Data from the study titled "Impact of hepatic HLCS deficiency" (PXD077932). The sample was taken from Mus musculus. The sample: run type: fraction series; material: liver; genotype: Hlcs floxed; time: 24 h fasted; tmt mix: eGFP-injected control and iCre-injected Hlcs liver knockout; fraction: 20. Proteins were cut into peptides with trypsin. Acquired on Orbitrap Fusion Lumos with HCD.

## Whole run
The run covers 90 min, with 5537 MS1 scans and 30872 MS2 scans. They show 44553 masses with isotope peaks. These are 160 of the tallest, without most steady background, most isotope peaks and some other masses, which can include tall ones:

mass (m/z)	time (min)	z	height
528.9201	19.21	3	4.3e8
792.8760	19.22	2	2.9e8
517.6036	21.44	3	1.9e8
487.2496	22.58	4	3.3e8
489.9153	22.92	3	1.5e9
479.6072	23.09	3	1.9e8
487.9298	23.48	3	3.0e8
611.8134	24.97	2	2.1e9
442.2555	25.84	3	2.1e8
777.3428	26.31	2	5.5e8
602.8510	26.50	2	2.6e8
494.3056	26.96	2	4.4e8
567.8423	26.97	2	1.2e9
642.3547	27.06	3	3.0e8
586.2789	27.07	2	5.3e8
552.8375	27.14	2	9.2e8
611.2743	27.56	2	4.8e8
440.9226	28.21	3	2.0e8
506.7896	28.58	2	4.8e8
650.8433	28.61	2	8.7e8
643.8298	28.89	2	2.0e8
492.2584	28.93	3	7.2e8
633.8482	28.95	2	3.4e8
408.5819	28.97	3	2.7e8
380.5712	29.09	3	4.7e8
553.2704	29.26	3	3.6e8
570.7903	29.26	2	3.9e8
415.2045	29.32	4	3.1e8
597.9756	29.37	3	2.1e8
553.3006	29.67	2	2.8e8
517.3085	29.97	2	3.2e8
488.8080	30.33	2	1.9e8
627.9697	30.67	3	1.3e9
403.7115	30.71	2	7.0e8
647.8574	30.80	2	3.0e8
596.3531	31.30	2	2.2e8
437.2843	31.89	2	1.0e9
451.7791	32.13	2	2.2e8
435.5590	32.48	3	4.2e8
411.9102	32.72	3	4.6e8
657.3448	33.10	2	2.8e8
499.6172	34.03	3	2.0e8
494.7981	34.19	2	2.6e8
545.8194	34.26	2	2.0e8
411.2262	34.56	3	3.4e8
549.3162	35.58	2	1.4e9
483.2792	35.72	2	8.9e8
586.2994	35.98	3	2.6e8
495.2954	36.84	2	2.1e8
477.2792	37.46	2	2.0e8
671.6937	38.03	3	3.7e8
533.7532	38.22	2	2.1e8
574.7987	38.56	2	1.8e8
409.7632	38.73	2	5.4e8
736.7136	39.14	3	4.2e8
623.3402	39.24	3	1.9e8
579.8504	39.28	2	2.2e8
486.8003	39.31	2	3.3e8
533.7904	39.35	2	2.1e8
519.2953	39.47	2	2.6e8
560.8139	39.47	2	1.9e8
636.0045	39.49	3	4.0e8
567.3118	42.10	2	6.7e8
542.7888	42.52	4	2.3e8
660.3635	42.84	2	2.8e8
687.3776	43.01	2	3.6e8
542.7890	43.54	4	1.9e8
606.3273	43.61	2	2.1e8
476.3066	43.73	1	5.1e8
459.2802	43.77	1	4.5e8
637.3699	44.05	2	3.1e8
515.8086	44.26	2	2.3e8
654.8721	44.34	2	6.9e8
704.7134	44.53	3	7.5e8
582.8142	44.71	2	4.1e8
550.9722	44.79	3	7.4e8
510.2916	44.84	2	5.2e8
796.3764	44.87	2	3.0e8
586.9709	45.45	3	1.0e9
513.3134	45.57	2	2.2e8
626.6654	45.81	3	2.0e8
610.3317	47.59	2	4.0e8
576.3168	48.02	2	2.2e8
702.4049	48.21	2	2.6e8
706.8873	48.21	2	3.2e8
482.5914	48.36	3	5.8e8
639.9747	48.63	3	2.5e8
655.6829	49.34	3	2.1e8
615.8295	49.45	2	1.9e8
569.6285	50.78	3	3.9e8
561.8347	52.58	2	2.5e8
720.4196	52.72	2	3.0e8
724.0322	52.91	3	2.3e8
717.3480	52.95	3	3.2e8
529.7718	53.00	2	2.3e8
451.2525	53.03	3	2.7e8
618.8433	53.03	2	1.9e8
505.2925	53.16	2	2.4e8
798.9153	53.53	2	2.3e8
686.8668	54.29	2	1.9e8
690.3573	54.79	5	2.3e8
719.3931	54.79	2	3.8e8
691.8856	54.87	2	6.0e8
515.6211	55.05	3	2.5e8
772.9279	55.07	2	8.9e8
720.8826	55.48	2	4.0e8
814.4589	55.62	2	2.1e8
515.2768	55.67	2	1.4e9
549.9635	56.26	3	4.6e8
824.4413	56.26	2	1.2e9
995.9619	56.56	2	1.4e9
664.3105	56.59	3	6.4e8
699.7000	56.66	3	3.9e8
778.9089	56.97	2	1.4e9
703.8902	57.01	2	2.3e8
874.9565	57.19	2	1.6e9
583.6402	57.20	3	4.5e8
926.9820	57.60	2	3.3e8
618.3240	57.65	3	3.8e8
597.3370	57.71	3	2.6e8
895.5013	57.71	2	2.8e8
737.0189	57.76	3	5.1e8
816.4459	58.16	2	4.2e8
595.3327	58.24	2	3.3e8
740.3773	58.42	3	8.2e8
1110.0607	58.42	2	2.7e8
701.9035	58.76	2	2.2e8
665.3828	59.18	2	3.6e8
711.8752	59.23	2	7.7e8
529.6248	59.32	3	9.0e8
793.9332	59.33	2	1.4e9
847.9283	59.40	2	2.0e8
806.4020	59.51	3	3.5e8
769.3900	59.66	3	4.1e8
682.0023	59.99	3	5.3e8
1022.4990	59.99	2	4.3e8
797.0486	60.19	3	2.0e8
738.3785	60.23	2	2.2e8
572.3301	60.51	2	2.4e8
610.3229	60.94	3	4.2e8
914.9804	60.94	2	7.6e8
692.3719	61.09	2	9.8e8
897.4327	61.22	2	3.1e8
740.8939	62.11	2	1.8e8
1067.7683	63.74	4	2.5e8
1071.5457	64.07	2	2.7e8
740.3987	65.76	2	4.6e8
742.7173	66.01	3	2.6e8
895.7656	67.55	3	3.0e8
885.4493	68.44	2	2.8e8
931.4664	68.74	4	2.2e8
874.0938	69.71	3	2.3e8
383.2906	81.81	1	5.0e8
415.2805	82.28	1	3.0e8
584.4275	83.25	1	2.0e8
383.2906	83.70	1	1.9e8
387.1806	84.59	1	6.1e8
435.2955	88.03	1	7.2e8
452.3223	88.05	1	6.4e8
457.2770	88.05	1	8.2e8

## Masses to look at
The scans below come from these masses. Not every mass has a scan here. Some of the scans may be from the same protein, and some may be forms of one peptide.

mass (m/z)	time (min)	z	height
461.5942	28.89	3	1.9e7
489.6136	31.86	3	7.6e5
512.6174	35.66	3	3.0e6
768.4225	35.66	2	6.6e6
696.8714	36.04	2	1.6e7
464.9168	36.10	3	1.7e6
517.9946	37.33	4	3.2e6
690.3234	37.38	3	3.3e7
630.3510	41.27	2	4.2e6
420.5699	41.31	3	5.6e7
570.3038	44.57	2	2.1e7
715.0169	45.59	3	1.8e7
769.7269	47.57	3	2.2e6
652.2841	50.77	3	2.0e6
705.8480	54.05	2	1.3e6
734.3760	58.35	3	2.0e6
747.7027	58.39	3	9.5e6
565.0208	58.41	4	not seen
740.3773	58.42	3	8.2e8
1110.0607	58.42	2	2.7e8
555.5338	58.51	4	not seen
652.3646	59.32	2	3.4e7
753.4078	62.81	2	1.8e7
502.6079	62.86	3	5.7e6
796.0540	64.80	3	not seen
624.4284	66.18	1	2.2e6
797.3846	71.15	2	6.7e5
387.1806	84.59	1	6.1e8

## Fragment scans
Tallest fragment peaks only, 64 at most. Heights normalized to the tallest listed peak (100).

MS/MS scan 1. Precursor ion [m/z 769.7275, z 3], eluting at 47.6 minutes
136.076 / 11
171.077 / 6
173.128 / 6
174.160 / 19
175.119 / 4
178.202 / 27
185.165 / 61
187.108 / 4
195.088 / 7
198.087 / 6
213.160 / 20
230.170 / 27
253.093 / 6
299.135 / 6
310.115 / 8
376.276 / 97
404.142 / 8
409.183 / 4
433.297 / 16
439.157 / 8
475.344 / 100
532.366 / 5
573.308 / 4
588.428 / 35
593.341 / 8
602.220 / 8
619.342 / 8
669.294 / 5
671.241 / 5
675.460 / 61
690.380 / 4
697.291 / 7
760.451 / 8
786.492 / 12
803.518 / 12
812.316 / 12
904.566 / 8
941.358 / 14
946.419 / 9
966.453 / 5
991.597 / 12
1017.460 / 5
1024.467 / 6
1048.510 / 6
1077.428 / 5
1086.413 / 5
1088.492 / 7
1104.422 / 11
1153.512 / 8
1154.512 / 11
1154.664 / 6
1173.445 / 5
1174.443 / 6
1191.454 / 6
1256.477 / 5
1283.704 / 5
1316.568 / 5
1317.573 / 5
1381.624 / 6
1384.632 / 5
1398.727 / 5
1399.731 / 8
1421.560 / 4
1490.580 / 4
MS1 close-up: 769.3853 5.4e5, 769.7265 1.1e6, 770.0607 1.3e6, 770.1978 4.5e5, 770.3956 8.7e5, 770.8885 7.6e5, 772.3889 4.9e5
Annotated peaks:
mz,ion
376.276,y(1) +K[TMT6plex]
475.344,y(2) +V
588.428,y(3) +L
675.460,y(4) +S
803.518,y(5) +Q
904.566,y(6) +T
991.597,y(7) +S
1154.664,y(8) +Y
1283.704,y(9) +E
1398.727,y(10) +D
213.160,b(2) +IV
1024.467,b(10)
1153.512,b(11) +E
1316.568,b(12) +Y
966.453,b(18)++
786.492,y(5)-NH3
185.165,a(2)
187.108,internal VS
195.088,internal GH
253.093,internal HD
310.115,internal GHD
404.142,internal SSND
409.183,internal DVGH
439.157,internal GHDE
136.076,Y immonium
230.170,tag ion
1154.512,b(11) M+1
1317.573,b(12) M+1
1399.731,y(10) M+1
Likeliest peptide: IVSSNDVGHDEYSTQSLVK[TMT6plex]
Probability: 99%

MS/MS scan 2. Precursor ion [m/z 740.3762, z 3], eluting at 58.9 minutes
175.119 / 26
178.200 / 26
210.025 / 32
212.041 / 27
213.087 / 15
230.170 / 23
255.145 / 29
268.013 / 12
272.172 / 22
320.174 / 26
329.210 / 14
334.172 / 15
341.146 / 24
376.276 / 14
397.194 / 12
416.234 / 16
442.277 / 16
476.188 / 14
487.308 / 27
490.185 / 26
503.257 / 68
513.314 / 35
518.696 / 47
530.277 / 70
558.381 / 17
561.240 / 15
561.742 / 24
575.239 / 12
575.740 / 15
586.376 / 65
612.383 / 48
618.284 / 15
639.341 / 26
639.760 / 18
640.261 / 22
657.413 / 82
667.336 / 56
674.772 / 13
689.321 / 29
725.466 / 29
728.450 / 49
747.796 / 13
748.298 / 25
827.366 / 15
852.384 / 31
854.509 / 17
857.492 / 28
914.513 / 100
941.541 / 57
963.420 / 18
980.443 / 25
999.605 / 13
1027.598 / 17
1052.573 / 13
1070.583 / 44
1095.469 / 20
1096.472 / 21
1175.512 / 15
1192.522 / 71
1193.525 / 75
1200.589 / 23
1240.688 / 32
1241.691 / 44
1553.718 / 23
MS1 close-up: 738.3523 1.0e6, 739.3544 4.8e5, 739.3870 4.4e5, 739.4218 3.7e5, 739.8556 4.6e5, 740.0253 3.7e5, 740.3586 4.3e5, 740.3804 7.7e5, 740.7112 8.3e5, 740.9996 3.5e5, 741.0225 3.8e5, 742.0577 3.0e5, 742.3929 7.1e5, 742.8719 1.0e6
Annotated peaks:
mz,ion
175.119,y(1) +R
503.257,y(5)
618.284,y(6) +D
689.321,y(7) +A
852.384,y(8) +Y
980.443,y(9) +Q
1095.469,y(10) +D
1192.522,y(11) +P
487.308,b(3) +[TMT6plex]-SLG
586.376,b(4) +V
657.413,b(5) +A
728.450,b(6) +A
857.492,b(7) +E
914.513,b(8) +G
1027.598,b(9) +L
963.420,y(9)-NH3
558.381,a(4)
999.605,a(9)
341.146,internal PDQ
230.170,tag ion
1096.472,y(10) M+1
1193.525,y(11) M+1
Likeliest peptide: [TMT6plex]-SLGVAAEGLPDQYADGEAAR
Probability: 99%

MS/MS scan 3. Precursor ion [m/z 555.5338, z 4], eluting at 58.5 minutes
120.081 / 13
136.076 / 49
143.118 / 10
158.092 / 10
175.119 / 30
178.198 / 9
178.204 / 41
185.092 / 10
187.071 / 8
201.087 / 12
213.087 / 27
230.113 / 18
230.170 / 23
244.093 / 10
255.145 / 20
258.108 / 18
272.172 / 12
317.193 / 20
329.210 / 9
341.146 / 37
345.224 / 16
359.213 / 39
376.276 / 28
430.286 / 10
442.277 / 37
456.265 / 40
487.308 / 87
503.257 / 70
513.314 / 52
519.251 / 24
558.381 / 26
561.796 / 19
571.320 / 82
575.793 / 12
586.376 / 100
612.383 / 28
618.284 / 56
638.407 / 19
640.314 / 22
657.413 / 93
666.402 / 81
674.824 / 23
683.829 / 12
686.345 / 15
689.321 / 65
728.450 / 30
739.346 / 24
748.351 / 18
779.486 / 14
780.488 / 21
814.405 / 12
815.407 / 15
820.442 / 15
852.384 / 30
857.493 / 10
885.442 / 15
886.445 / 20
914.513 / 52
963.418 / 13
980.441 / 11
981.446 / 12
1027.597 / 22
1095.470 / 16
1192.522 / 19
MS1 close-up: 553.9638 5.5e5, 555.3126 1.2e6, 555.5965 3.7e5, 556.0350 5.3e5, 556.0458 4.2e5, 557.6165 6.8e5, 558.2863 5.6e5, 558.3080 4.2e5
The same neutral mass as scan 2, in a different charge state and at about the same time. Recurring here: that scan's y(1), y(5), y(6), y(7), y(8), y(9), y(10) and y(11).
Annotated peaks:
mz,ion
175.119,y(1) +R
317.193,y(3) +AA
503.257,y(5) +GE
618.284,y(6) +D
689.321,y(7) +A
852.384,y(8) +Y
980.441,y(9) +Q
1095.470,y(10) +D
1192.522,y(11) +P
430.286,b(2) +[TMT6plex]-SL
487.308,b(3) +G
586.376,b(4) +V
657.413,b(5) +A
728.450,b(6) +A
857.493,b(7) +E
914.513,b(8) +G
1027.597,b(9) +L
158.092,y(1)-NH3
963.418,y(9)-NH3
558.381,a(4)
185.092,internal PD-CO
187.071,internal EG
201.087,internal AE
213.087,internal PD
244.093,internal DQ
258.108,internal AEG
341.146,internal PDQ
136.076,Y immonium
230.170,tag ion
981.446,y(9) M+1
Likeliest peptide: [TMT6plex]-SLGVAAEGLPDQYADGEAAR
Probability: 99%

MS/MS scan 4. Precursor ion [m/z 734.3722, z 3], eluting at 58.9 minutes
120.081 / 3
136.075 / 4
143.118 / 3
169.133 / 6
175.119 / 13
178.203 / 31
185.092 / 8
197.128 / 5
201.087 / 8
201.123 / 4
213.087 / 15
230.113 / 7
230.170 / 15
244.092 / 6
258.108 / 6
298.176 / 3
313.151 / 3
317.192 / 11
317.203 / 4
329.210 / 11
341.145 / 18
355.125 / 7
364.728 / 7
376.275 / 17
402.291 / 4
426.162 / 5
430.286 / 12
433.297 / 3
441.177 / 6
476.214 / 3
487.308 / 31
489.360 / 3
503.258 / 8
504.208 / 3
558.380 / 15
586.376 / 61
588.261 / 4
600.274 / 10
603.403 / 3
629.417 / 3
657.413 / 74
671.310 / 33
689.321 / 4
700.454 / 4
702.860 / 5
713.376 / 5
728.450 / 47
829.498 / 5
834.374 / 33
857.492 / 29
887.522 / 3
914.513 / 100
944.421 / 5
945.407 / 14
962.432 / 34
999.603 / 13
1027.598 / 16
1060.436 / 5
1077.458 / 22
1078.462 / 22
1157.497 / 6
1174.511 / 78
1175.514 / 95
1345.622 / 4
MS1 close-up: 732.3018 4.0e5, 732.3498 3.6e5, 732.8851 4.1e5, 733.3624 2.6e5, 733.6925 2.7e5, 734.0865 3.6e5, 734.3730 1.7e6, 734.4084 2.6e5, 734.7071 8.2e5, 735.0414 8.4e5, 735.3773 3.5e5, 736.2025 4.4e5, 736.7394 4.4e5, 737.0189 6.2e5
Relative to scan 3, this peptide measures about 18.01 Da lighter. Recurring here: scan 3's b(5), b(6), b(7), b(8), b(9), y(1), y(3) and y(5). Moved by the same mass: scan 3's y(6) to 600.274, y(7) to 671.310, y(8) to 834.374, y(9) to 962.432, y(10) to 1077.458.
Annotated peaks:
mz,ion
175.119,y(1) +R
317.192,y(3) +AA
503.258,y(5) +GE
600.274,y(6) +D[Dehydrated]
671.310,y(7) +A
834.374,y(8) +Y
962.432,y(9) +Q
1077.458,y(10) +D
1174.511,y(11) +P
317.203,b(1) +[TMT6plex]-S
430.286,b(2) +L
487.308,b(3) +G
586.376,b(4) +V
657.413,b(5) +A
728.450,b(6) +A
857.492,b(7) +E
914.513,b(8) +G
1027.598,b(9) +L
944.421,y(9)-H2O
945.407,y(9)-NH3
1060.436,y(10)-NH3
402.291,a(2)
558.380,a(4)
629.417,a(5)
700.454,a(6)
829.498,a(7)
999.603,a(9)
185.092,internal PD-CO
201.087,internal AE
213.087,internal PD
244.092,internal DQ
258.108,internal AEG
341.145,internal PDQ
355.125,internal AD[Dehydrated]GE
504.208,internal PDQY
136.075,Y immonium
230.170,tag ion
1078.462,y(10) M+1
1175.514,y(11) M+1
Likeliest peptide: [TMT6plex]-SLGVAAEGLPDQYAD[Dehydrated]GEAAR
Probability: 85%
Other possibilities: anything else [15%]

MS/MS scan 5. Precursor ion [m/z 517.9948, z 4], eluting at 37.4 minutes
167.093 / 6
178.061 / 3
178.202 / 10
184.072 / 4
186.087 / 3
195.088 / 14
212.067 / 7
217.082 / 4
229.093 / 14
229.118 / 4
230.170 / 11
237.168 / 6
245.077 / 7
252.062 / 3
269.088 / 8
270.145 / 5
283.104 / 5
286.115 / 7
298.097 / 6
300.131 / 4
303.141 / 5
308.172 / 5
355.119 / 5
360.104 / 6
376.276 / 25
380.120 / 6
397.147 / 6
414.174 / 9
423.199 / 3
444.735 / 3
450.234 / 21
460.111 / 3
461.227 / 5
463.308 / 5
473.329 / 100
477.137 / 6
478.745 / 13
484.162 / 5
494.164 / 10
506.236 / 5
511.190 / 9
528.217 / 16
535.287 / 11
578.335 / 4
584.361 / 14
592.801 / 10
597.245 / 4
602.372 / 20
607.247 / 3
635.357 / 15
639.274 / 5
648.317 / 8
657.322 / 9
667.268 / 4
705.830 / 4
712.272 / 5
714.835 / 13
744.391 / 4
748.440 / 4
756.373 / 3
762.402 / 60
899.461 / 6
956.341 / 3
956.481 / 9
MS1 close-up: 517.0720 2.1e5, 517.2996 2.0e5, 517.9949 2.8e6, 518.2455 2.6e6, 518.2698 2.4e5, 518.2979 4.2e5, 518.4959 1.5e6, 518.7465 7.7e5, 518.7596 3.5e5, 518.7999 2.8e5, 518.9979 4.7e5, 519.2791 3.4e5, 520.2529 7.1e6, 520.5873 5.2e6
Annotated peaks:
mz,ion
376.276,y(1) +K[TMT6plex]
473.329,y(2) +P
237.168,y(2)++
602.372,y(3) +E
762.402,y(4) +C[Carbamidomethyl]
899.461,y(5) +H
450.234,y(5)++
956.481,y(6) +G
478.745,y(6)++
535.287,y(7)++ +L
592.801,y(8)++ +D
657.322,y(9)++ +E
714.835,y(10)++ +D
229.093,b(2) +NN
286.115,b(3) +G
414.174,b(4) +Q
528.217,b(5) +N
584.361,y(3)-H2O
744.391,y(4)-H2O
648.317,y(9)-H2O++
705.830,y(10)-H2O++
212.067,b(2)-NH3
269.088,b(3)-NH3
397.147,b(4)-NH3
511.190,b(5)-NH3
167.093,internal GH-CO
186.087,internal GQ
195.088,internal GH
217.082,internal DE-CO
229.118,internal LD
245.077,internal DE
298.097,internal HC[Carbamidomethyl]
300.131,internal NGQ
308.172,internal LGH
355.119,internal GHC[Carbamidomethyl]
360.104,internal DED
423.199,internal DLGH
484.162,internal GHC[Carbamidomethyl]E
230.170,tag ion
Likeliest peptide: NNGQNLDEDLGHC[Carbamidomethyl]EPK[TMT6plex]
Probability: 99%

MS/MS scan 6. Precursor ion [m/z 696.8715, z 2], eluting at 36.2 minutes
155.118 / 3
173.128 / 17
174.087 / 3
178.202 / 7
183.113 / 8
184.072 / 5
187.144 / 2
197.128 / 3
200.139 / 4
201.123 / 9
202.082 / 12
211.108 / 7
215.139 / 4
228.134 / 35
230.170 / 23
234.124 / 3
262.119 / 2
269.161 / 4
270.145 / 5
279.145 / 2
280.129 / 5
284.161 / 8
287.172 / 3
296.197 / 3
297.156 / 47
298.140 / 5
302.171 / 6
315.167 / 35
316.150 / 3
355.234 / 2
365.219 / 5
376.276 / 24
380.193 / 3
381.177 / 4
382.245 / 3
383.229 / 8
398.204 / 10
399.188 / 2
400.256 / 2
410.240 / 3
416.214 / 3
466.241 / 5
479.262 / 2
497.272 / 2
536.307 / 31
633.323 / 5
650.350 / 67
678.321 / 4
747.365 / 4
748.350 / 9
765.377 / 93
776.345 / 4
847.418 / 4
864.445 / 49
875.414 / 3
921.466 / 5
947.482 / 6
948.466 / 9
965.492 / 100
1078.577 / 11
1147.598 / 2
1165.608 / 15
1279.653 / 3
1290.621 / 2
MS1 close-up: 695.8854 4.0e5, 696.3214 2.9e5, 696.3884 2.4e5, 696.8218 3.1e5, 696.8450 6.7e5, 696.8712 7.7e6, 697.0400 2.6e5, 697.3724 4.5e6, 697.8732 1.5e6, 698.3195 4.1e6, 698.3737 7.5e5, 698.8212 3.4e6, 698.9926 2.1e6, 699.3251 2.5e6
Annotated peaks:
mz,ion
376.276,y(1) +K[TMT6plex]
536.307,y(2) +C[Carbamidomethyl]
650.350,y(3) +N
765.377,y(4) +D
864.445,y(5) +V
965.492,y(6) +T
1078.577,y(7) +I
1165.608,y(8) +S
1279.653,y(9) +N
228.134,b(2) +IN
315.167,b(3) +S
633.323,y(3)-NH3
747.365,y(4)-H2O
748.350,y(4)-NH3
847.418,y(5)-NH3
947.482,y(6)-H2O
948.466,y(6)-NH3
1147.598,y(8)-H2O
211.108,b(2)-NH3
297.156,b(3)-H2O
298.140,b(3)-NH3
410.240,b(4)-H2O
200.139,a(2)
287.172,a(3)
173.128,internal SI-CO
174.087,internal NS-CO
183.113,internal SI-H2O
184.072,internal NS-H2O
187.144,internal IT-CO
197.128,internal IT-H2O
201.123,internal SI
202.082,internal NS
215.139,internal IT
284.161,internal SIT-H2O
302.171,internal SIT
316.150,internal TVD
416.214,internal NSIT
230.170,tag ion
Likeliest peptide: INSITVDNC[Carbamidomethyl]K[TMT6plex]
Probability: 99%

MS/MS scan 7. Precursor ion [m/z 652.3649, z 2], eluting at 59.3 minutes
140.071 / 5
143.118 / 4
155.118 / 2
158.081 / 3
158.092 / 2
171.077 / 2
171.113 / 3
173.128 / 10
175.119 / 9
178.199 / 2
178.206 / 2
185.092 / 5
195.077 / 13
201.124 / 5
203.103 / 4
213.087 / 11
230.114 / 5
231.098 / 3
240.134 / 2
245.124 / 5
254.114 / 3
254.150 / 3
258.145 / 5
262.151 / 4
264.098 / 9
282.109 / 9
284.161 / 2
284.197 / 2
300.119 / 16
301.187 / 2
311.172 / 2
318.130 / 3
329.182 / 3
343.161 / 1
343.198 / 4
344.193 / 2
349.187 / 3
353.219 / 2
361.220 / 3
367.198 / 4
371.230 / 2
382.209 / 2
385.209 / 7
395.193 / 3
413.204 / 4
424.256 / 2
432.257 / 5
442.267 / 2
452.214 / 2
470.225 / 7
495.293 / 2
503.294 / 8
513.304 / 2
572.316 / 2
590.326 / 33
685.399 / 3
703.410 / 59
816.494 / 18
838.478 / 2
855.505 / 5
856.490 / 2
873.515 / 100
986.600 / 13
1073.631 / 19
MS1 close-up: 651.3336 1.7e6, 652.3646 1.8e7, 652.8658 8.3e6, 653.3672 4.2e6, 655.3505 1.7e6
Annotated peaks:
mz,ion
175.119,y(1) +R
262.151,y(2) +S
361.220,y(3) +V
432.257,y(4) +A
503.294,y(5) +A
590.326,y(6) +S
703.410,y(7) +L
816.494,y(8) +I
873.515,y(9) +G
986.600,y(10) +I
1073.631,y(11) +S
231.098,b(2) +ET
318.130,b(3) +S
158.092,y(1)-NH3
245.124,y(2)-NH3
344.193,y(3)-NH3
572.316,y(6)-H2O
685.399,y(7)-H2O
855.505,y(9)-H2O
856.490,y(9)-NH3
213.087,b(2)-H2O
300.119,b(3)-H2O
413.204,b(4)-H2O
470.225,b(5)-H2O
203.103,a(2)
143.118,internal IG-CO
171.113,internal IG
173.128,internal SI-CO
201.124,internal SI
230.114,internal SAA
240.134,internal SIG-H2O
258.145,internal SIG
284.197,internal IGI
329.182,internal SAAV
343.198,internal LSAA
371.230,internal SIGI
Likeliest peptide: ETSIGILSAAVSR
Probability: 99%

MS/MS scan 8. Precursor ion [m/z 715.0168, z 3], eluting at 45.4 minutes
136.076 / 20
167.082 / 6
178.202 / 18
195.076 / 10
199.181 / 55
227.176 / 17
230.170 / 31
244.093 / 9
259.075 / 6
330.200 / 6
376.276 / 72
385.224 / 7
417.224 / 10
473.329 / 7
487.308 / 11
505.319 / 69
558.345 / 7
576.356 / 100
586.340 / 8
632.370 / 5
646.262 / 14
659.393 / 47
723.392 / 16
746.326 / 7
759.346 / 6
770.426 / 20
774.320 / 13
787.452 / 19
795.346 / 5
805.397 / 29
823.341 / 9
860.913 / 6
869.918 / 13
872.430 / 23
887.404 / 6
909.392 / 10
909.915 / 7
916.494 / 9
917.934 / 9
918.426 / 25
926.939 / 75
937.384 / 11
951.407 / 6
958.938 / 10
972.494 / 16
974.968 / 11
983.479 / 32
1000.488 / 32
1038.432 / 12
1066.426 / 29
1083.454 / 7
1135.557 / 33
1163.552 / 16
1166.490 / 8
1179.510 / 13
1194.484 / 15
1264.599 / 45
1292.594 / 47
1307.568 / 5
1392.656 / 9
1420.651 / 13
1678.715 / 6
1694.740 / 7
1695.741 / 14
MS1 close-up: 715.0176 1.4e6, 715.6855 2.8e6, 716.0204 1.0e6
Annotated peaks:
mz,ion
376.276,y(1) +K[TMT6plex]
505.319,y(2) +E
576.356,y(3) +A
723.392,y(4) +M[Oxidation]
958.938,y(13)++
227.176,b(2) +IL
872.430,b(7)
1000.488,b(8) +Q
1163.552,b(9) +Y
1292.594,b(10) +E
1420.651,b(11) +Q
487.308,y(2)-H2O
558.345,y(3)-H2O
659.393,y(4)-CH4SO
787.452,y(5)-CH4SO
417.224,y(5)-H2O++
916.494,y(6)-CH4SO
926.939,y(13)-CH4SO++
199.181,a(2)
972.494,a(8)
1135.557,a(9)
1264.599,a(10)
1392.656,a(11)
244.093,internal NE
136.076,Y immonium
230.170,tag ion
Likeliest peptide: ILNEMRDQYEQM[Oxidation]AEK[TMT6plex]
Probability: 99%

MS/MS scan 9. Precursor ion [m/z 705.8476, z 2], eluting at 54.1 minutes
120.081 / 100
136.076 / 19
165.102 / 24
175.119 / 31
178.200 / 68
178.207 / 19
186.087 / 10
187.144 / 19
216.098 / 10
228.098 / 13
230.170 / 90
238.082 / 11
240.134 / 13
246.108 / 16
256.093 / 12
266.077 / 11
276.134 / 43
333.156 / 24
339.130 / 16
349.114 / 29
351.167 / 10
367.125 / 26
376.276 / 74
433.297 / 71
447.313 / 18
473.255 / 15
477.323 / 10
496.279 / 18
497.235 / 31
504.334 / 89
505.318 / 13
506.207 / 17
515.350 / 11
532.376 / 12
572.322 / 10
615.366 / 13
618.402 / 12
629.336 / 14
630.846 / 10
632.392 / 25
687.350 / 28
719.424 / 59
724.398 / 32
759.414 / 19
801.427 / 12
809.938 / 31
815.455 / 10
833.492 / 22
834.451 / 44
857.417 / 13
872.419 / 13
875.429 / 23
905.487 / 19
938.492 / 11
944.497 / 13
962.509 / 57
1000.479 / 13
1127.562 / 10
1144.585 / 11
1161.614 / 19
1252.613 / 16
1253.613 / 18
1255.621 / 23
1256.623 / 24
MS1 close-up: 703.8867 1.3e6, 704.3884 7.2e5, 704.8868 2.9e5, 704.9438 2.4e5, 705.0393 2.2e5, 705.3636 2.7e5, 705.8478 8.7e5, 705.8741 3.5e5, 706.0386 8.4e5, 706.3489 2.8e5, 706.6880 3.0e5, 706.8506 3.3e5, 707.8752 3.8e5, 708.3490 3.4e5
Annotated peaks:
mz,ion
376.276,y(1) +K[TMT6plex]
433.297,y(2) +G
504.334,y(3) +A
632.392,y(4) +Q
719.424,y(5) +S
834.451,y(6) +D
905.487,y(7) +A
962.509,y(8) +G
506.207,b(4)
615.366,y(4)-NH3
944.497,y(8)-H2O
333.156,internal FQG
120.081,F immonium
230.170,tag ion
Likeliest peptide: [Acetyl]-MFQGADSQAGK[TMT6plex]
Probability: 99%
Likely interfering peptide: [TMT6plex]-NEVDSTLTFR [z=2] - y(1) 175.119, b(2) 473.255, b(3) 572.322, b(4) 687.350, y(6) 724.398, b(6) 875.429, y(8) 938.492

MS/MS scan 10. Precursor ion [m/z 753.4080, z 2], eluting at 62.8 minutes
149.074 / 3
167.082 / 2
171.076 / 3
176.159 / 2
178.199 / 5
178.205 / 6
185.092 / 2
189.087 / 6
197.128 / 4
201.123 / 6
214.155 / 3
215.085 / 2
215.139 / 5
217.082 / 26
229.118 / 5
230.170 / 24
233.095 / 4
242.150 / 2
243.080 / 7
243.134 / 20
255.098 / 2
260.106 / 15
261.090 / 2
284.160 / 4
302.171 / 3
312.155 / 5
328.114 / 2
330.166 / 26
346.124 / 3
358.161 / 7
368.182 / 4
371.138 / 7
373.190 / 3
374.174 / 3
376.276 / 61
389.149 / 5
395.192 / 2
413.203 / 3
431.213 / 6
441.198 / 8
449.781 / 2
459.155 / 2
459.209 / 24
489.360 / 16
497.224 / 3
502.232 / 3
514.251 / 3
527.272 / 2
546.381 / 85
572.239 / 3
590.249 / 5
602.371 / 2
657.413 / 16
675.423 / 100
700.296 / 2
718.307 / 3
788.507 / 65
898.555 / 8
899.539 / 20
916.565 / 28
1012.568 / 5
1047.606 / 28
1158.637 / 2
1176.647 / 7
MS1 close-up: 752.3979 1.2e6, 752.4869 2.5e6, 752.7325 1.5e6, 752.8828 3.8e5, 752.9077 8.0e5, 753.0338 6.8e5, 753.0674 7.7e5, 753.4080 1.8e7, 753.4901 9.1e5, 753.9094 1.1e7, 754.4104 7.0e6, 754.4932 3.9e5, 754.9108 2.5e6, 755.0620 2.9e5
Annotated peaks:
mz,ion
376.276,y(1) +K[TMT6plex]
489.360,y(2) +L
546.381,y(3) +G
675.423,y(4) +E
788.507,y(5) +I
916.565,y(6) +Q
1047.606,y(7) +M
1176.647,y(8) +E
217.082,b(2) +TD
330.166,b(3) +L
459.209,b(4) +E
590.249,b(5) +M
718.307,b(6) +Q
657.413,y(4)-H2O
898.555,y(6)-H2O
899.539,y(6)-NH3
449.781,y(6)-H2O++
1158.637,y(8)-H2O
312.155,b(3)-H2O
441.198,b(4)-H2O
572.239,b(5)-H2O
700.296,b(6)-H2O
189.087,a(2)
302.171,a(3)
431.213,a(4)
201.123,internal DL-CO
214.155,internal QI-CO
215.139,internal LE-CO
229.118,internal DL
233.095,internal EM-CO
242.150,internal QI
243.080,internal EM-H2O
243.134,internal LE
260.106,internal MQ
261.090,internal EM
358.161,internal DLE
371.138,internal EMQ-H2O
373.190,internal MQI
374.174,internal LEM
389.149,internal EMQ
502.232,internal LEMQ
230.170,tag ion
Likeliest peptide: TDLEMQIEGLK[TMT6plex]
Probability: 99%

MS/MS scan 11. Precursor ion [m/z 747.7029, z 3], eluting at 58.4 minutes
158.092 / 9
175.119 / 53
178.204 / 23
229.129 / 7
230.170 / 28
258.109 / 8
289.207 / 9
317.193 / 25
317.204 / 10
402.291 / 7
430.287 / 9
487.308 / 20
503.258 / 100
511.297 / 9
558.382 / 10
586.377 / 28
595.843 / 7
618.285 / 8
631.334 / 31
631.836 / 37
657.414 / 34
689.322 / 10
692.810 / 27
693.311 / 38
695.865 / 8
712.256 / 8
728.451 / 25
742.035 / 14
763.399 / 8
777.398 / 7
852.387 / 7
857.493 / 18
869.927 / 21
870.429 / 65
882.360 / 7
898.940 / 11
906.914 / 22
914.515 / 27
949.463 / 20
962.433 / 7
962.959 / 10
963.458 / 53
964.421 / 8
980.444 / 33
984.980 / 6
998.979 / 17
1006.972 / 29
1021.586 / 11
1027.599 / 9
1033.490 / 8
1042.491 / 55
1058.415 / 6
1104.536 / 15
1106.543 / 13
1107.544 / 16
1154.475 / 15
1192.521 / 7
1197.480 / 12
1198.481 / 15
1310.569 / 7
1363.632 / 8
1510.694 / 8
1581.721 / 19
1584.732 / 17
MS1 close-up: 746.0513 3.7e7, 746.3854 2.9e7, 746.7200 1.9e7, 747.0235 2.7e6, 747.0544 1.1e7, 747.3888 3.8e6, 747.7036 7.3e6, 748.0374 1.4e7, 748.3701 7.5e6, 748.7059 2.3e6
Against scan 2, this peptide measures about 21.98 Da heavier. Recurring here: scan 2's b(8), b(9), y(1), y(5), y(6), y(7), y(8) and y(9).
Annotated peaks:
mz,ion
175.119,y(1) +R
317.193,y(3) +AA
503.258,y(5) +GE
618.285,y(6) +D
689.322,y(7) +A
852.387,y(8) +Y
980.444,y(9) +Q
692.810,y(13)++
962.959,y(19)++
317.204,b(1) +[TMT6plex]-S
430.287,b(2) +L
487.308,b(3) +G
586.377,b(4) +V
657.414,b(5) +A
728.451,b(6) +A
857.493,b(7) +E
914.515,b(8) +G
1027.599,b(9) +L
158.092,y(1)-NH3
229.129,y(2)-NH3
962.433,y(9)-H2O
1197.480,y(11)-NH3
1310.569,y(12)-NH3
289.207,a(1)
402.291,a(2)
558.382,a(4)
742.035,precursor-NH3+++
258.109,internal AEG
712.256,internal PD[Cation:Na]QYAD
230.170,tag ion
693.311,y(13)++ M+1
1198.481,y(11)-NH3 M+1
Likeliest peptide: [TMT6plex]-SLGVAAEGLPDQYADGEAAR with a sodium ion in place of a proton (+21.982 Da) (unlocalised)
Probability: 90%

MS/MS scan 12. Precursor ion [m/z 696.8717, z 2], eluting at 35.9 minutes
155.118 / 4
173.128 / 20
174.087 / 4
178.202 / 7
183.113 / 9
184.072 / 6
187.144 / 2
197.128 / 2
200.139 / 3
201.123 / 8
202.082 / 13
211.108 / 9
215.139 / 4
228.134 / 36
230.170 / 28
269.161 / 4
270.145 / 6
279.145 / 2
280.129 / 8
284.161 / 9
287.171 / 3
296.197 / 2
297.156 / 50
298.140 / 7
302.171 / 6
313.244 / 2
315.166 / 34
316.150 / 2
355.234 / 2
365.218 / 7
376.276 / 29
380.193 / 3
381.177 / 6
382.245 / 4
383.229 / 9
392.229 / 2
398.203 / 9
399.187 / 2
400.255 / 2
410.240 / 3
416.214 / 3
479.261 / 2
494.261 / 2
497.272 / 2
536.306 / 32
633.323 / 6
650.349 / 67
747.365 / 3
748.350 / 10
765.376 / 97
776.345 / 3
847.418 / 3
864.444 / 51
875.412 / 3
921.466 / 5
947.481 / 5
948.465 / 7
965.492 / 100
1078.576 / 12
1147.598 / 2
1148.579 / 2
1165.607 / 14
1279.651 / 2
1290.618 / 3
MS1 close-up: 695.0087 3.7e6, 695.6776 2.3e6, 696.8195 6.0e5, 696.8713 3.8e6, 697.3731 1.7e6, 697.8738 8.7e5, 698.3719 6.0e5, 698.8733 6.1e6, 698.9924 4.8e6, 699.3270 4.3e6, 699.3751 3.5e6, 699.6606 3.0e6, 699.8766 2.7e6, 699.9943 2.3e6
The same precursor as scan 6 and at about the same time. Recurring here: scan 6's y(2), y(3), y(4), y(5), y(6), y(7), y(8) and y(9).
Annotated peaks:
mz,ion
376.276,y(1) +K[TMT6plex]
536.306,y(2) +C[Carbamidomethyl]
650.349,y(3) +N
765.376,y(4) +D
864.444,y(5) +V
965.492,y(6) +T
1078.576,y(7) +I
1165.607,y(8) +S
1279.651,y(9) +N
228.134,b(2) +IN
315.166,b(3) +S
633.323,y(3)-NH3
747.365,y(4)-H2O
748.350,y(4)-NH3
847.418,y(5)-NH3
947.481,y(6)-H2O
948.465,y(6)-NH3
1147.598,y(8)-H2O
1148.579,y(8)-NH3
211.108,b(2)-NH3
297.156,b(3)-H2O
298.140,b(3)-NH3
410.240,b(4)-H2O
200.139,a(2)
287.171,a(3)
173.128,internal SI-CO
174.087,internal NS-CO
183.113,internal SI-H2O
184.072,internal NS-H2O
187.144,internal IT-CO
197.128,internal IT-H2O
201.123,internal SI
202.082,internal NS
215.139,internal IT
284.161,internal SIT-H2O
302.171,internal SIT
316.150,internal TVD
416.214,internal NSIT
230.170,tag ion
Likeliest peptide: INSITVDNC[Carbamidomethyl]K[TMT6plex]
Probability: 99%

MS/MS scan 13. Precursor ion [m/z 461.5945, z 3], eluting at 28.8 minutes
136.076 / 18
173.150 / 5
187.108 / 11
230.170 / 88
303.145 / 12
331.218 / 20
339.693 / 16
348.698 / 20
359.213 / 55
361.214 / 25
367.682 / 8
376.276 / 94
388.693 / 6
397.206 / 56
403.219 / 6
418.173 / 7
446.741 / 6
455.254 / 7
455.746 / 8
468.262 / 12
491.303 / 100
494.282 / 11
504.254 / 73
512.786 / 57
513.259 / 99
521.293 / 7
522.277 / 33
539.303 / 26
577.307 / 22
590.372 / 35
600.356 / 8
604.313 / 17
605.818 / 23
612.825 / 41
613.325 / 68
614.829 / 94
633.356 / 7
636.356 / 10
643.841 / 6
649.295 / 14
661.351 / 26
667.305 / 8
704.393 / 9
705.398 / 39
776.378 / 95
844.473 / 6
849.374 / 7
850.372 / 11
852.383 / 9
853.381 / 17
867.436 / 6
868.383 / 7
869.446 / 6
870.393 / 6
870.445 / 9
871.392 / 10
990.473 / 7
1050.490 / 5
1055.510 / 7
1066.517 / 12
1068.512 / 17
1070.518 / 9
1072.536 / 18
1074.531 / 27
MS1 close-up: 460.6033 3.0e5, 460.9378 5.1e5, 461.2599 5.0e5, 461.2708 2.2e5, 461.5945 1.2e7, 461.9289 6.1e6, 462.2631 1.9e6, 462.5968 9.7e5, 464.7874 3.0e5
Annotated peaks:
mz,ion
376.276,y(1) +K[TMT6plex]
491.303,y(2) +D
590.372,y(3) +V
705.398,y(4) +D
512.786,y(6)++ +YR
359.213,b(1) +[TMT6plex]-E
522.277,b(2) +Y
339.693,b(3)++ +R
397.206,b(4)++ +D
446.741,b(5)++ +V
504.254,b(6)++ +D
844.473,y(5)-NH3
661.351,b(3)-NH3
776.378,b(4)-NH3
388.693,b(4)-NH3++
990.473,b(6)-NH3
331.218,a(1)
494.282,a(2)
136.076,Y immonium
230.170,tag ion
Likeliest peptide: [TMT6plex]-EYRDVDK[TMT6plex]
Probability: 99%

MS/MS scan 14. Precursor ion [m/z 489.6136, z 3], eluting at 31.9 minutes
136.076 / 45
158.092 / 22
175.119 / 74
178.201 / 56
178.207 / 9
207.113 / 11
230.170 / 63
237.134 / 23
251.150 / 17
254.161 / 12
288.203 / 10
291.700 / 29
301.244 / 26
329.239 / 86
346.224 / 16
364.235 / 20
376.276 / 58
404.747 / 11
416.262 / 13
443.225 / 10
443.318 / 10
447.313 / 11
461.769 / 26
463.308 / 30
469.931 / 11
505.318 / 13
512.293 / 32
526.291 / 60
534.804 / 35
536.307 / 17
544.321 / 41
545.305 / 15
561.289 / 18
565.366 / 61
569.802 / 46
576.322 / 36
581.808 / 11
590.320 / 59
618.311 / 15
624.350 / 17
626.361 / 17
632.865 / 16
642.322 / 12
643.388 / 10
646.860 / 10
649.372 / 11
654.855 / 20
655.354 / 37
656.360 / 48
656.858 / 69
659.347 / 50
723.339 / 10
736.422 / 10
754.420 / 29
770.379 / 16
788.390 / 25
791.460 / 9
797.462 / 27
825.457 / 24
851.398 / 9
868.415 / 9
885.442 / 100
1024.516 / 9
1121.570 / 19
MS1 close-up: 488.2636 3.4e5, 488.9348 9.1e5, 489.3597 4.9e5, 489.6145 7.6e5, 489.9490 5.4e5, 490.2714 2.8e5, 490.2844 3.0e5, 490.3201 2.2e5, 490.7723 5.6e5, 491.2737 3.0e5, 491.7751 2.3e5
Annotated peaks:
mz,ion
175.119,y(1) +R
288.203,y(2) +L
416.262,y(3) +Q
545.305,y(4) +E
659.347,y(5) +N
788.390,y(6) +E
885.442,y(7) +P
443.225,y(7)++
569.802,y(9)++ +PR
329.239,b(1) +[TMT6plex]-V
291.700,b(3)++ +PR
404.747,b(5)++ +PE
461.769,b(6)++ +N
526.291,b(7)++ +E
590.320,b(8)++ +Q
646.860,b(9)++ +L
158.092,y(1)-NH3
642.322,y(5)-NH3
770.379,y(6)-H2O
868.415,y(7)-NH3
1024.516,y(8)-NH3
1121.570,y(9)-NH3
561.289,y(9)-NH3++
565.366,b(3)-NH3
791.460,b(5)-NH3
581.808,b(8)-NH3++
301.244,a(1)
254.161,internal PR
723.339,internal PRPENE
230.170,tag ion
Likeliest peptide: [TMT6plex]-VPRPENEQLR
Probability: 99%

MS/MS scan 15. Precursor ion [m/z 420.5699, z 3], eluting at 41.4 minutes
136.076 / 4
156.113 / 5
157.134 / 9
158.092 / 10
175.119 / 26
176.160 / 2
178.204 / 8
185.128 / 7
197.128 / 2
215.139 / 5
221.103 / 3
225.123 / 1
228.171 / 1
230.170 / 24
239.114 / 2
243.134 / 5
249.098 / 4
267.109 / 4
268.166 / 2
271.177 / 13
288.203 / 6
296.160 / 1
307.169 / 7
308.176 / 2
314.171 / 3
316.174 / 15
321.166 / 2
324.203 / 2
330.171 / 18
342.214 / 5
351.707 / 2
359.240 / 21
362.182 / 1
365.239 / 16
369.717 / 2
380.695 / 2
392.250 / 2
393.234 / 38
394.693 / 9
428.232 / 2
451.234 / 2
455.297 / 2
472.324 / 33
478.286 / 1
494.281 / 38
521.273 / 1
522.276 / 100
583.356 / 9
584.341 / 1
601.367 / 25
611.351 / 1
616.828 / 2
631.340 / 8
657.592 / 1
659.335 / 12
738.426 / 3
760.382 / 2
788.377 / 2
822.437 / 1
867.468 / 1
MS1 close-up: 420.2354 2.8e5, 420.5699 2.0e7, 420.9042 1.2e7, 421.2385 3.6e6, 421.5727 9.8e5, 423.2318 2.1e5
Annotated peaks:
mz,ion
175.119,y(1) +R
288.203,y(2) +L
359.240,y(3) +A
472.324,y(4) +L
601.367,y(5) +E
738.426,y(6) +H
369.717,y(6)++
867.468,y(7) +E
393.234,b(1) +[TMT6plex]-Y
522.276,b(2) +E
659.335,b(3) +H
330.171,b(3)++
788.377,b(4) +E
394.693,b(4)++
451.234,b(5)++ +L
158.092,y(1)-NH3
271.177,y(2)-NH3
342.214,y(3)-NH3
455.297,y(4)-NH3
583.356,y(5)-H2O
584.341,y(5)-NH3
321.166,b(3)-H2O++
365.239,a(1)
494.281,a(2)
631.340,a(3)
760.382,a(4)
157.134,internal LA-CO
185.128,internal LA
215.139,internal EL-CO
225.123,internal EL-H2O
239.114,internal EH-CO
243.134,internal EL
249.098,internal EH-H2O
267.109,internal EH
296.160,internal ELA-H2O
314.171,internal ELA
136.076,Y immonium
230.170,tag ion
Likeliest peptide: [TMT6plex]-YEHELALR
Probability: 99%

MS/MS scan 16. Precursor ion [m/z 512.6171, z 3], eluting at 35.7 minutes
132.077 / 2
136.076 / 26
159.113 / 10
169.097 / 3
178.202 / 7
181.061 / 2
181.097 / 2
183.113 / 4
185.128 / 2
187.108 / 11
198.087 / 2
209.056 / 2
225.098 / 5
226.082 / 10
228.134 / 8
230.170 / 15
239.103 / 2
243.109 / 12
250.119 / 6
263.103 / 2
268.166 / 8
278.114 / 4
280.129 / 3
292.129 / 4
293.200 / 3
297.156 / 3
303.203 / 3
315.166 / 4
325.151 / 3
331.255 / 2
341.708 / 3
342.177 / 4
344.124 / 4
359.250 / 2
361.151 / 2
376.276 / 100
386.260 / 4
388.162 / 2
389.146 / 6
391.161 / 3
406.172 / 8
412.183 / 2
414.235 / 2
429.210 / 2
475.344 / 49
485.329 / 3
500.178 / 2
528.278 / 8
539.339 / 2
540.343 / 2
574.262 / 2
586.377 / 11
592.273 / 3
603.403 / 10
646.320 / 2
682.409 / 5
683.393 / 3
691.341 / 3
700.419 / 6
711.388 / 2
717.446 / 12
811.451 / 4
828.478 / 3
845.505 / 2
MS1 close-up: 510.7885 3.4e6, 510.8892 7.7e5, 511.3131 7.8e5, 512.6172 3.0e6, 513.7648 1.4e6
Annotated peaks:
mz,ion
376.276,y(1) +K[TMT6plex]
475.344,y(2) +V
603.403,y(3) +Q
717.446,y(4) +N
845.505,y(5) +Q
187.108,b(2) +VS
414.235,b(4) +VQ
528.278,b(5) +N
691.341,b(6) +Y
359.250,y(1)-NH3
586.377,y(3)-NH3
700.419,y(4)-NH3
828.478,y(5)-NH3
169.097,b(2)-H2O
268.166,b(3)-H2O
159.113,a(2)
228.134,internal VQ
243.109,internal QN
250.119,internal NY-CO
278.114,internal NY
292.129,internal YQ
297.156,internal SVQ-H2O
315.166,internal SVQ
342.177,internal VQN
406.172,internal QNY
429.210,internal SVQN
136.076,Y immonium
230.170,tag ion
Likeliest peptide: VSVQNYQNQVK[TMT6plex]
Probability: 99%

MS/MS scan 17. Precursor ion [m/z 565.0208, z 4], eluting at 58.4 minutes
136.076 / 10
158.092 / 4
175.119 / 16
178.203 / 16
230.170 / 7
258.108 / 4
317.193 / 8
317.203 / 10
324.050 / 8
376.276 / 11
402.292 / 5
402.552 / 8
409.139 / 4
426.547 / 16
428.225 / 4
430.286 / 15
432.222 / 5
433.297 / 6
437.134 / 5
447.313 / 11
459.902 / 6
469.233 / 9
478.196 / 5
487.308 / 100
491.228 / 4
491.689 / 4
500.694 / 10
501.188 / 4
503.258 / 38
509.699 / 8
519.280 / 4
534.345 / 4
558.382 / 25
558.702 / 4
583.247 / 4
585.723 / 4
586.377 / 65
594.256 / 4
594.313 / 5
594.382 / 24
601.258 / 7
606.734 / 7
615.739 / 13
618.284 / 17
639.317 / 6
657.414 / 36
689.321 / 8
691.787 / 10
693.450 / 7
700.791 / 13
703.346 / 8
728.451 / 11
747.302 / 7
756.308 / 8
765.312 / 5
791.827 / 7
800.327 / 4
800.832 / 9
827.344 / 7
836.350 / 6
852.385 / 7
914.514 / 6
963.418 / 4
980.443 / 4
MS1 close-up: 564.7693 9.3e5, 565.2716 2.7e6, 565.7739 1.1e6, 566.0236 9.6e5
Compared with scan 2, the neutral mass is about 37.95 Da heavier. Shared peaks include scan 2's b(6), b(8), y(1), y(5), y(6), y(7), y(8) and y(9).
Annotated peaks:
mz,ion
175.119,y(1) +R
317.193,y(3) +AA
503.258,y(5) +GE
618.284,y(6) +D
689.321,y(7) +A
852.385,y(8) +Y
980.443,y(9) +Q
615.739,y(11)++ +PD[Cation:Ca]
700.791,y(13)++ +GL
765.312,y(14)++ +E
800.832,y(15)++ +A
836.350,y(16)++ +A
317.203,b(1) +[TMT6plex]-S
430.286,b(2) +L
487.308,b(3) +G
586.377,b(4) +V
657.414,b(5) +A
728.451,b(6) +A
914.514,b(8) +EG
158.092,y(1)-NH3
428.225,y(4)-H2O
601.258,y(6)-NH3
963.418,y(9)-NH3
558.702,y(10)-NH3++
606.734,y(11)-H2O++
691.787,y(13)-H2O++
756.308,y(14)-H2O++
791.827,y(15)-H2O++
827.344,y(16)-H2O++
402.292,a(2)
558.382,a(4)
258.108,internal AEG
478.196,internal QYAD
136.076,Y immonium
230.170,tag ion
Likeliest peptide: [TMT6plex]-SLGVAAEGLPDQYADGEAAR with a calcium ion in place of two protons (+37.947 Da); the site is not settled
Probability: 90%

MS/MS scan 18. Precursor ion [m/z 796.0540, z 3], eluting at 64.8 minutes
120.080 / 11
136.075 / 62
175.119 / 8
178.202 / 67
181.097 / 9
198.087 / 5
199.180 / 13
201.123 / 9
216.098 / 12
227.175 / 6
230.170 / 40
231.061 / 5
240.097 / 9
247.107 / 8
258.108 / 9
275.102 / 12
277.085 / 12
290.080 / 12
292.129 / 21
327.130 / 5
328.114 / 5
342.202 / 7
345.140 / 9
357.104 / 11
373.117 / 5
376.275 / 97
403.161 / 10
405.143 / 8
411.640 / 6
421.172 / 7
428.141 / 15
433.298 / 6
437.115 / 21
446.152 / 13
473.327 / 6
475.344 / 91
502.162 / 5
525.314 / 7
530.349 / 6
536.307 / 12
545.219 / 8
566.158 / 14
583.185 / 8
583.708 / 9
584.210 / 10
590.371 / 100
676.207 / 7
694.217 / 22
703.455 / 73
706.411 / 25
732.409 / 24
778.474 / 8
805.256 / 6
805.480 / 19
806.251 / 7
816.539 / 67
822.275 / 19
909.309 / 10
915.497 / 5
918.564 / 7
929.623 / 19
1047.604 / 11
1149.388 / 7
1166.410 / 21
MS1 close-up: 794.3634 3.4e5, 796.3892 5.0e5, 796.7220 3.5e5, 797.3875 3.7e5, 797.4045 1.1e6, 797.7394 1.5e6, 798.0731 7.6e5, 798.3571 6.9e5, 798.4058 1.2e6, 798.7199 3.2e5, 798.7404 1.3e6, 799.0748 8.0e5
Annotated peaks:
mz,ion
376.275,y(1) +K[TMT6plex]
475.344,y(2) +V
590.371,y(3) +D
703.455,y(4) +L
816.539,y(5) +L
929.623,y(6) +I
290.080,b(2) +C[Carbamidomethyl]E
437.115,b(3) +M[Oxidation]
566.158,b(4) +E
694.217,b(5) +Q
822.275,b(6) +Q
909.309,b(7) +S
1166.410,b(9) +QE
373.117,b(3)-CH4SO
502.162,b(4)-CH4SO
676.207,b(5)-H2O
805.256,b(6)-NH3
1149.388,b(9)-NH3
198.087,internal QS-H2O
199.180,internal IL-CO
216.098,internal QS
227.175,internal IL
240.097,internal EQ-H2O
258.108,internal EQ
277.085,internal EM[Oxidation]
292.129,internal YQ
327.130,internal SQE-H2O
342.202,internal LLD
345.140,internal SQE
403.161,internal QEY-H2O
405.143,internal M[Oxidation]EQ
421.172,internal QEY
136.075,Y immonium
230.170,tag ion
Likeliest peptide: C[Carbamidomethyl]EM[Oxidation]EQQSQEYQILLDVK[TMT6plex]
Probability: 99%

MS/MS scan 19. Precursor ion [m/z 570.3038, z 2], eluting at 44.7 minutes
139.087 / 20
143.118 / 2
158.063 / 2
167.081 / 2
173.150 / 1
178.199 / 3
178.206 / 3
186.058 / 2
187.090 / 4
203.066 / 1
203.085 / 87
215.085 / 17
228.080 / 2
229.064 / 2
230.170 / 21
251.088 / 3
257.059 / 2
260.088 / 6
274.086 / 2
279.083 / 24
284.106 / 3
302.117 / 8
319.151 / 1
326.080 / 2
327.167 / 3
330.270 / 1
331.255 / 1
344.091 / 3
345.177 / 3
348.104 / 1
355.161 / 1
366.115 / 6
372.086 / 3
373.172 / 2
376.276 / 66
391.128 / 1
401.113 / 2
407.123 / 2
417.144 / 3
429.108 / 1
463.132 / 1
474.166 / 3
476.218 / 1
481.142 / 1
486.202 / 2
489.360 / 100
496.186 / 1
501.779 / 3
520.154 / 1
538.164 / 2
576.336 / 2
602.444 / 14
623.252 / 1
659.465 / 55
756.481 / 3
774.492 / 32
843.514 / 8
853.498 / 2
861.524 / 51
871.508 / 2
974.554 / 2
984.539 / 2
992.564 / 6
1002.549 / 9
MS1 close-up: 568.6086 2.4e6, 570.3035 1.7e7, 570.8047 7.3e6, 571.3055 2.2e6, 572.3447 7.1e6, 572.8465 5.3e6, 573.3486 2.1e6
Annotated peaks:
mz,ion
376.276,y(1) +K[TMT6plex]
489.360,y(2) +L
602.444,y(3) +L
538.164,b(4)
474.166,b(4)-CH4SO
520.154,b(4)-H2O
230.170,tag ion
Likeliest peptide: [Acetyl]-M[Oxidation]SC[Carbamidomethyl]TLLK[TMT6plex]
Probability: 25%
Other possibilities: anything else [75%]

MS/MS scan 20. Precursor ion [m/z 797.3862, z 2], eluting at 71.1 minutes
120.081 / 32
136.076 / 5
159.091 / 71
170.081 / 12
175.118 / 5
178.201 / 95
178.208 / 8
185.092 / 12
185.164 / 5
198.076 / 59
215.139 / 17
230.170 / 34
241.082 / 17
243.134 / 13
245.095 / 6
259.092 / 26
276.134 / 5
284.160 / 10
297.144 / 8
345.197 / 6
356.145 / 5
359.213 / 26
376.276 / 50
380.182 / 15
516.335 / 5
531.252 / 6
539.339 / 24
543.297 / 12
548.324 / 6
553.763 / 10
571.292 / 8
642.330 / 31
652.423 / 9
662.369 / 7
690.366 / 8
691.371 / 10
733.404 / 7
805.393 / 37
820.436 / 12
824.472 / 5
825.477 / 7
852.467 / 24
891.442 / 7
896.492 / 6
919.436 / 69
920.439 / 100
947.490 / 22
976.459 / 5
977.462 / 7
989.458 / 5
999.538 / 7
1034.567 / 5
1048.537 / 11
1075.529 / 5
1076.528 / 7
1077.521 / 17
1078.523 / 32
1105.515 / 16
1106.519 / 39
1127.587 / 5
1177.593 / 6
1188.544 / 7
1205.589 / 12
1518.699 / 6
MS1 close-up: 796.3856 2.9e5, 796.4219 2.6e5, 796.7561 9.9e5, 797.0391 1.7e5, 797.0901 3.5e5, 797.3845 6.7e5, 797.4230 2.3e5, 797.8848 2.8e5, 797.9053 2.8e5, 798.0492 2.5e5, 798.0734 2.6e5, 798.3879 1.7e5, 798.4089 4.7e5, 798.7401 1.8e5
Annotated peaks:
mz,ion
359.213,b(1) +[TMT6plex]-E
543.297,b(3) +PS
690.366,b(4) +F
805.393,b(5) +D
919.436,b(6) +N
1105.515,b(7) +W
259.092,y(2)-H2O
662.369,a(4)
891.442,a(6)
1077.521,a(7)
120.081,F immonium
159.091,W immonium
230.170,tag ion
Likeliest peptide: [TMT6plex]-EPSFDNWVIEE
Probability: 99%

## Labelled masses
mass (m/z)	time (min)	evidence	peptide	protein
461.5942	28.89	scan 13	[TMT6plex]-EYRDVDK[TMT6plex]	Cap1
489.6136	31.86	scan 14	[TMT6plex]-VPRPENEQLR	Lsm14a
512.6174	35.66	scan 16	VSVQNYQNQVK[TMT6plex]	Pm20d1
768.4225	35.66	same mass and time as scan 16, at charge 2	VSVQNYQNQVK[TMT6plex]	Pm20d1
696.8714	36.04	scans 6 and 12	INSITVDNC[Carbamidomethyl]K[TMT6plex]	Cap1
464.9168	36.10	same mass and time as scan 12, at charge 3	INSITVDNC[Carbamidomethyl]K[TMT6plex]	Cap1
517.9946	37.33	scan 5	NNGQNLDEDLGHC[Carbamidomethyl]EPK[TMT6plex]	Grpel1
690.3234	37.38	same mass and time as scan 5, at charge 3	NNGQNLDEDLGHC[Carbamidomethyl]EPK[TMT6plex]	Grpel1
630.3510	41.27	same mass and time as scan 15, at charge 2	[TMT6plex]-YEHELALR	KRT16 of Homo sapiens (or a close relative), a contaminant
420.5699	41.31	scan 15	[TMT6plex]-YEHELALR	KRT16 of Homo sapiens (or a close relative), a contaminant
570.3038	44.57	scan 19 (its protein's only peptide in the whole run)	[Acetyl]-M[Oxidation]SC[Carbamidomethyl]TLLK[TMT6plex] (only a guess)	Mmp12, if the peptide is right (rests on one peptide)
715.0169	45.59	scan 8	ILNEMRDQYEQM[Oxidation]AEK[TMT6plex]	KRT16 of Homo sapiens (or a close relative), a contaminant
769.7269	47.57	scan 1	IVSSNDVGHDEYSTQSLVK[TMT6plex]	Sptbn1
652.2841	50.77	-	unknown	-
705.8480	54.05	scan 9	[Acetyl]-MFQGADSQAGK[TMT6plex]	Jpt2
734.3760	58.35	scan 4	[TMT6plex]-SLGVAAEGLPDQYAD[Dehydrated]GEAAR	Gnmt
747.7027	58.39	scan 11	[TMT6plex]-SLGVAAEGLPDQYADGEAAR and a sodium ion in place of a proton (+21.982 Da), position not fixed by the fragments	Gnmt
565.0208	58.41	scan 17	[TMT6plex]-SLGVAAEGLPDQYADGEAAR with a calcium ion in place of two protons (+37.947 Da) (unlocalised)	Gnmt
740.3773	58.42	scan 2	[TMT6plex]-SLGVAAEGLPDQYADGEAAR	Gnmt
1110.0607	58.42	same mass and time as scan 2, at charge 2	[TMT6plex]-SLGVAAEGLPDQYADGEAAR	Gnmt
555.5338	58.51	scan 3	[TMT6plex]-SLGVAAEGLPDQYADGEAAR	Gnmt
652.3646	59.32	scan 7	ETSIGILSAAVSR	Pm20d1
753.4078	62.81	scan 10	TDLEMQIEGLK[TMT6plex]	KRT16 of Homo sapiens (or a close relative), a contaminant
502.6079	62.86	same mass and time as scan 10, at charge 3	TDLEMQIEGLK[TMT6plex]	KRT16 of Homo sapiens (or a close relative), a contaminant
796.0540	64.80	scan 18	C[Carbamidomethyl]EM[Oxidation]EQQSQEYQILLDVK[TMT6plex]	KRT16 of Homo sapiens (or a close relative), a contaminant
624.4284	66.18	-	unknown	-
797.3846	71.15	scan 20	[TMT6plex]-EPSFDNWVIEE	Gnmt
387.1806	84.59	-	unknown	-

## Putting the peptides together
- Scans 2, 3, 4, 11, 17 and 20: 2 peptides of Glycine N-methyltransferase (Gnmt, Q9QXF8). These scans cover residues 10-29 and 105-115 of its 293 residues.
- Scans 6, 12 and 13: 2 peptides of Adenylyl cyclase-associated protein 1 (Cap1, P40124). These scans cover residues 170-176 and 366-375 of its 474 residues.
- Scans 7 and 16: 2 peptides of N-fatty-acyl-amino acid synthase/hydrolase PM20D1 (Pm20d1, Q8C165). These scans cover residues 265-277 and 471-481 of its 503 residues.
- Scans 8, 10, 15 and 18: 4 peptides of Keratin, type I cytoskeletal 16 (KRT16, P08779, Homo sapiens), a common contaminant. These scans cover residues 206-213, 235-245, 285-299 and 391-407 of its 473 residues.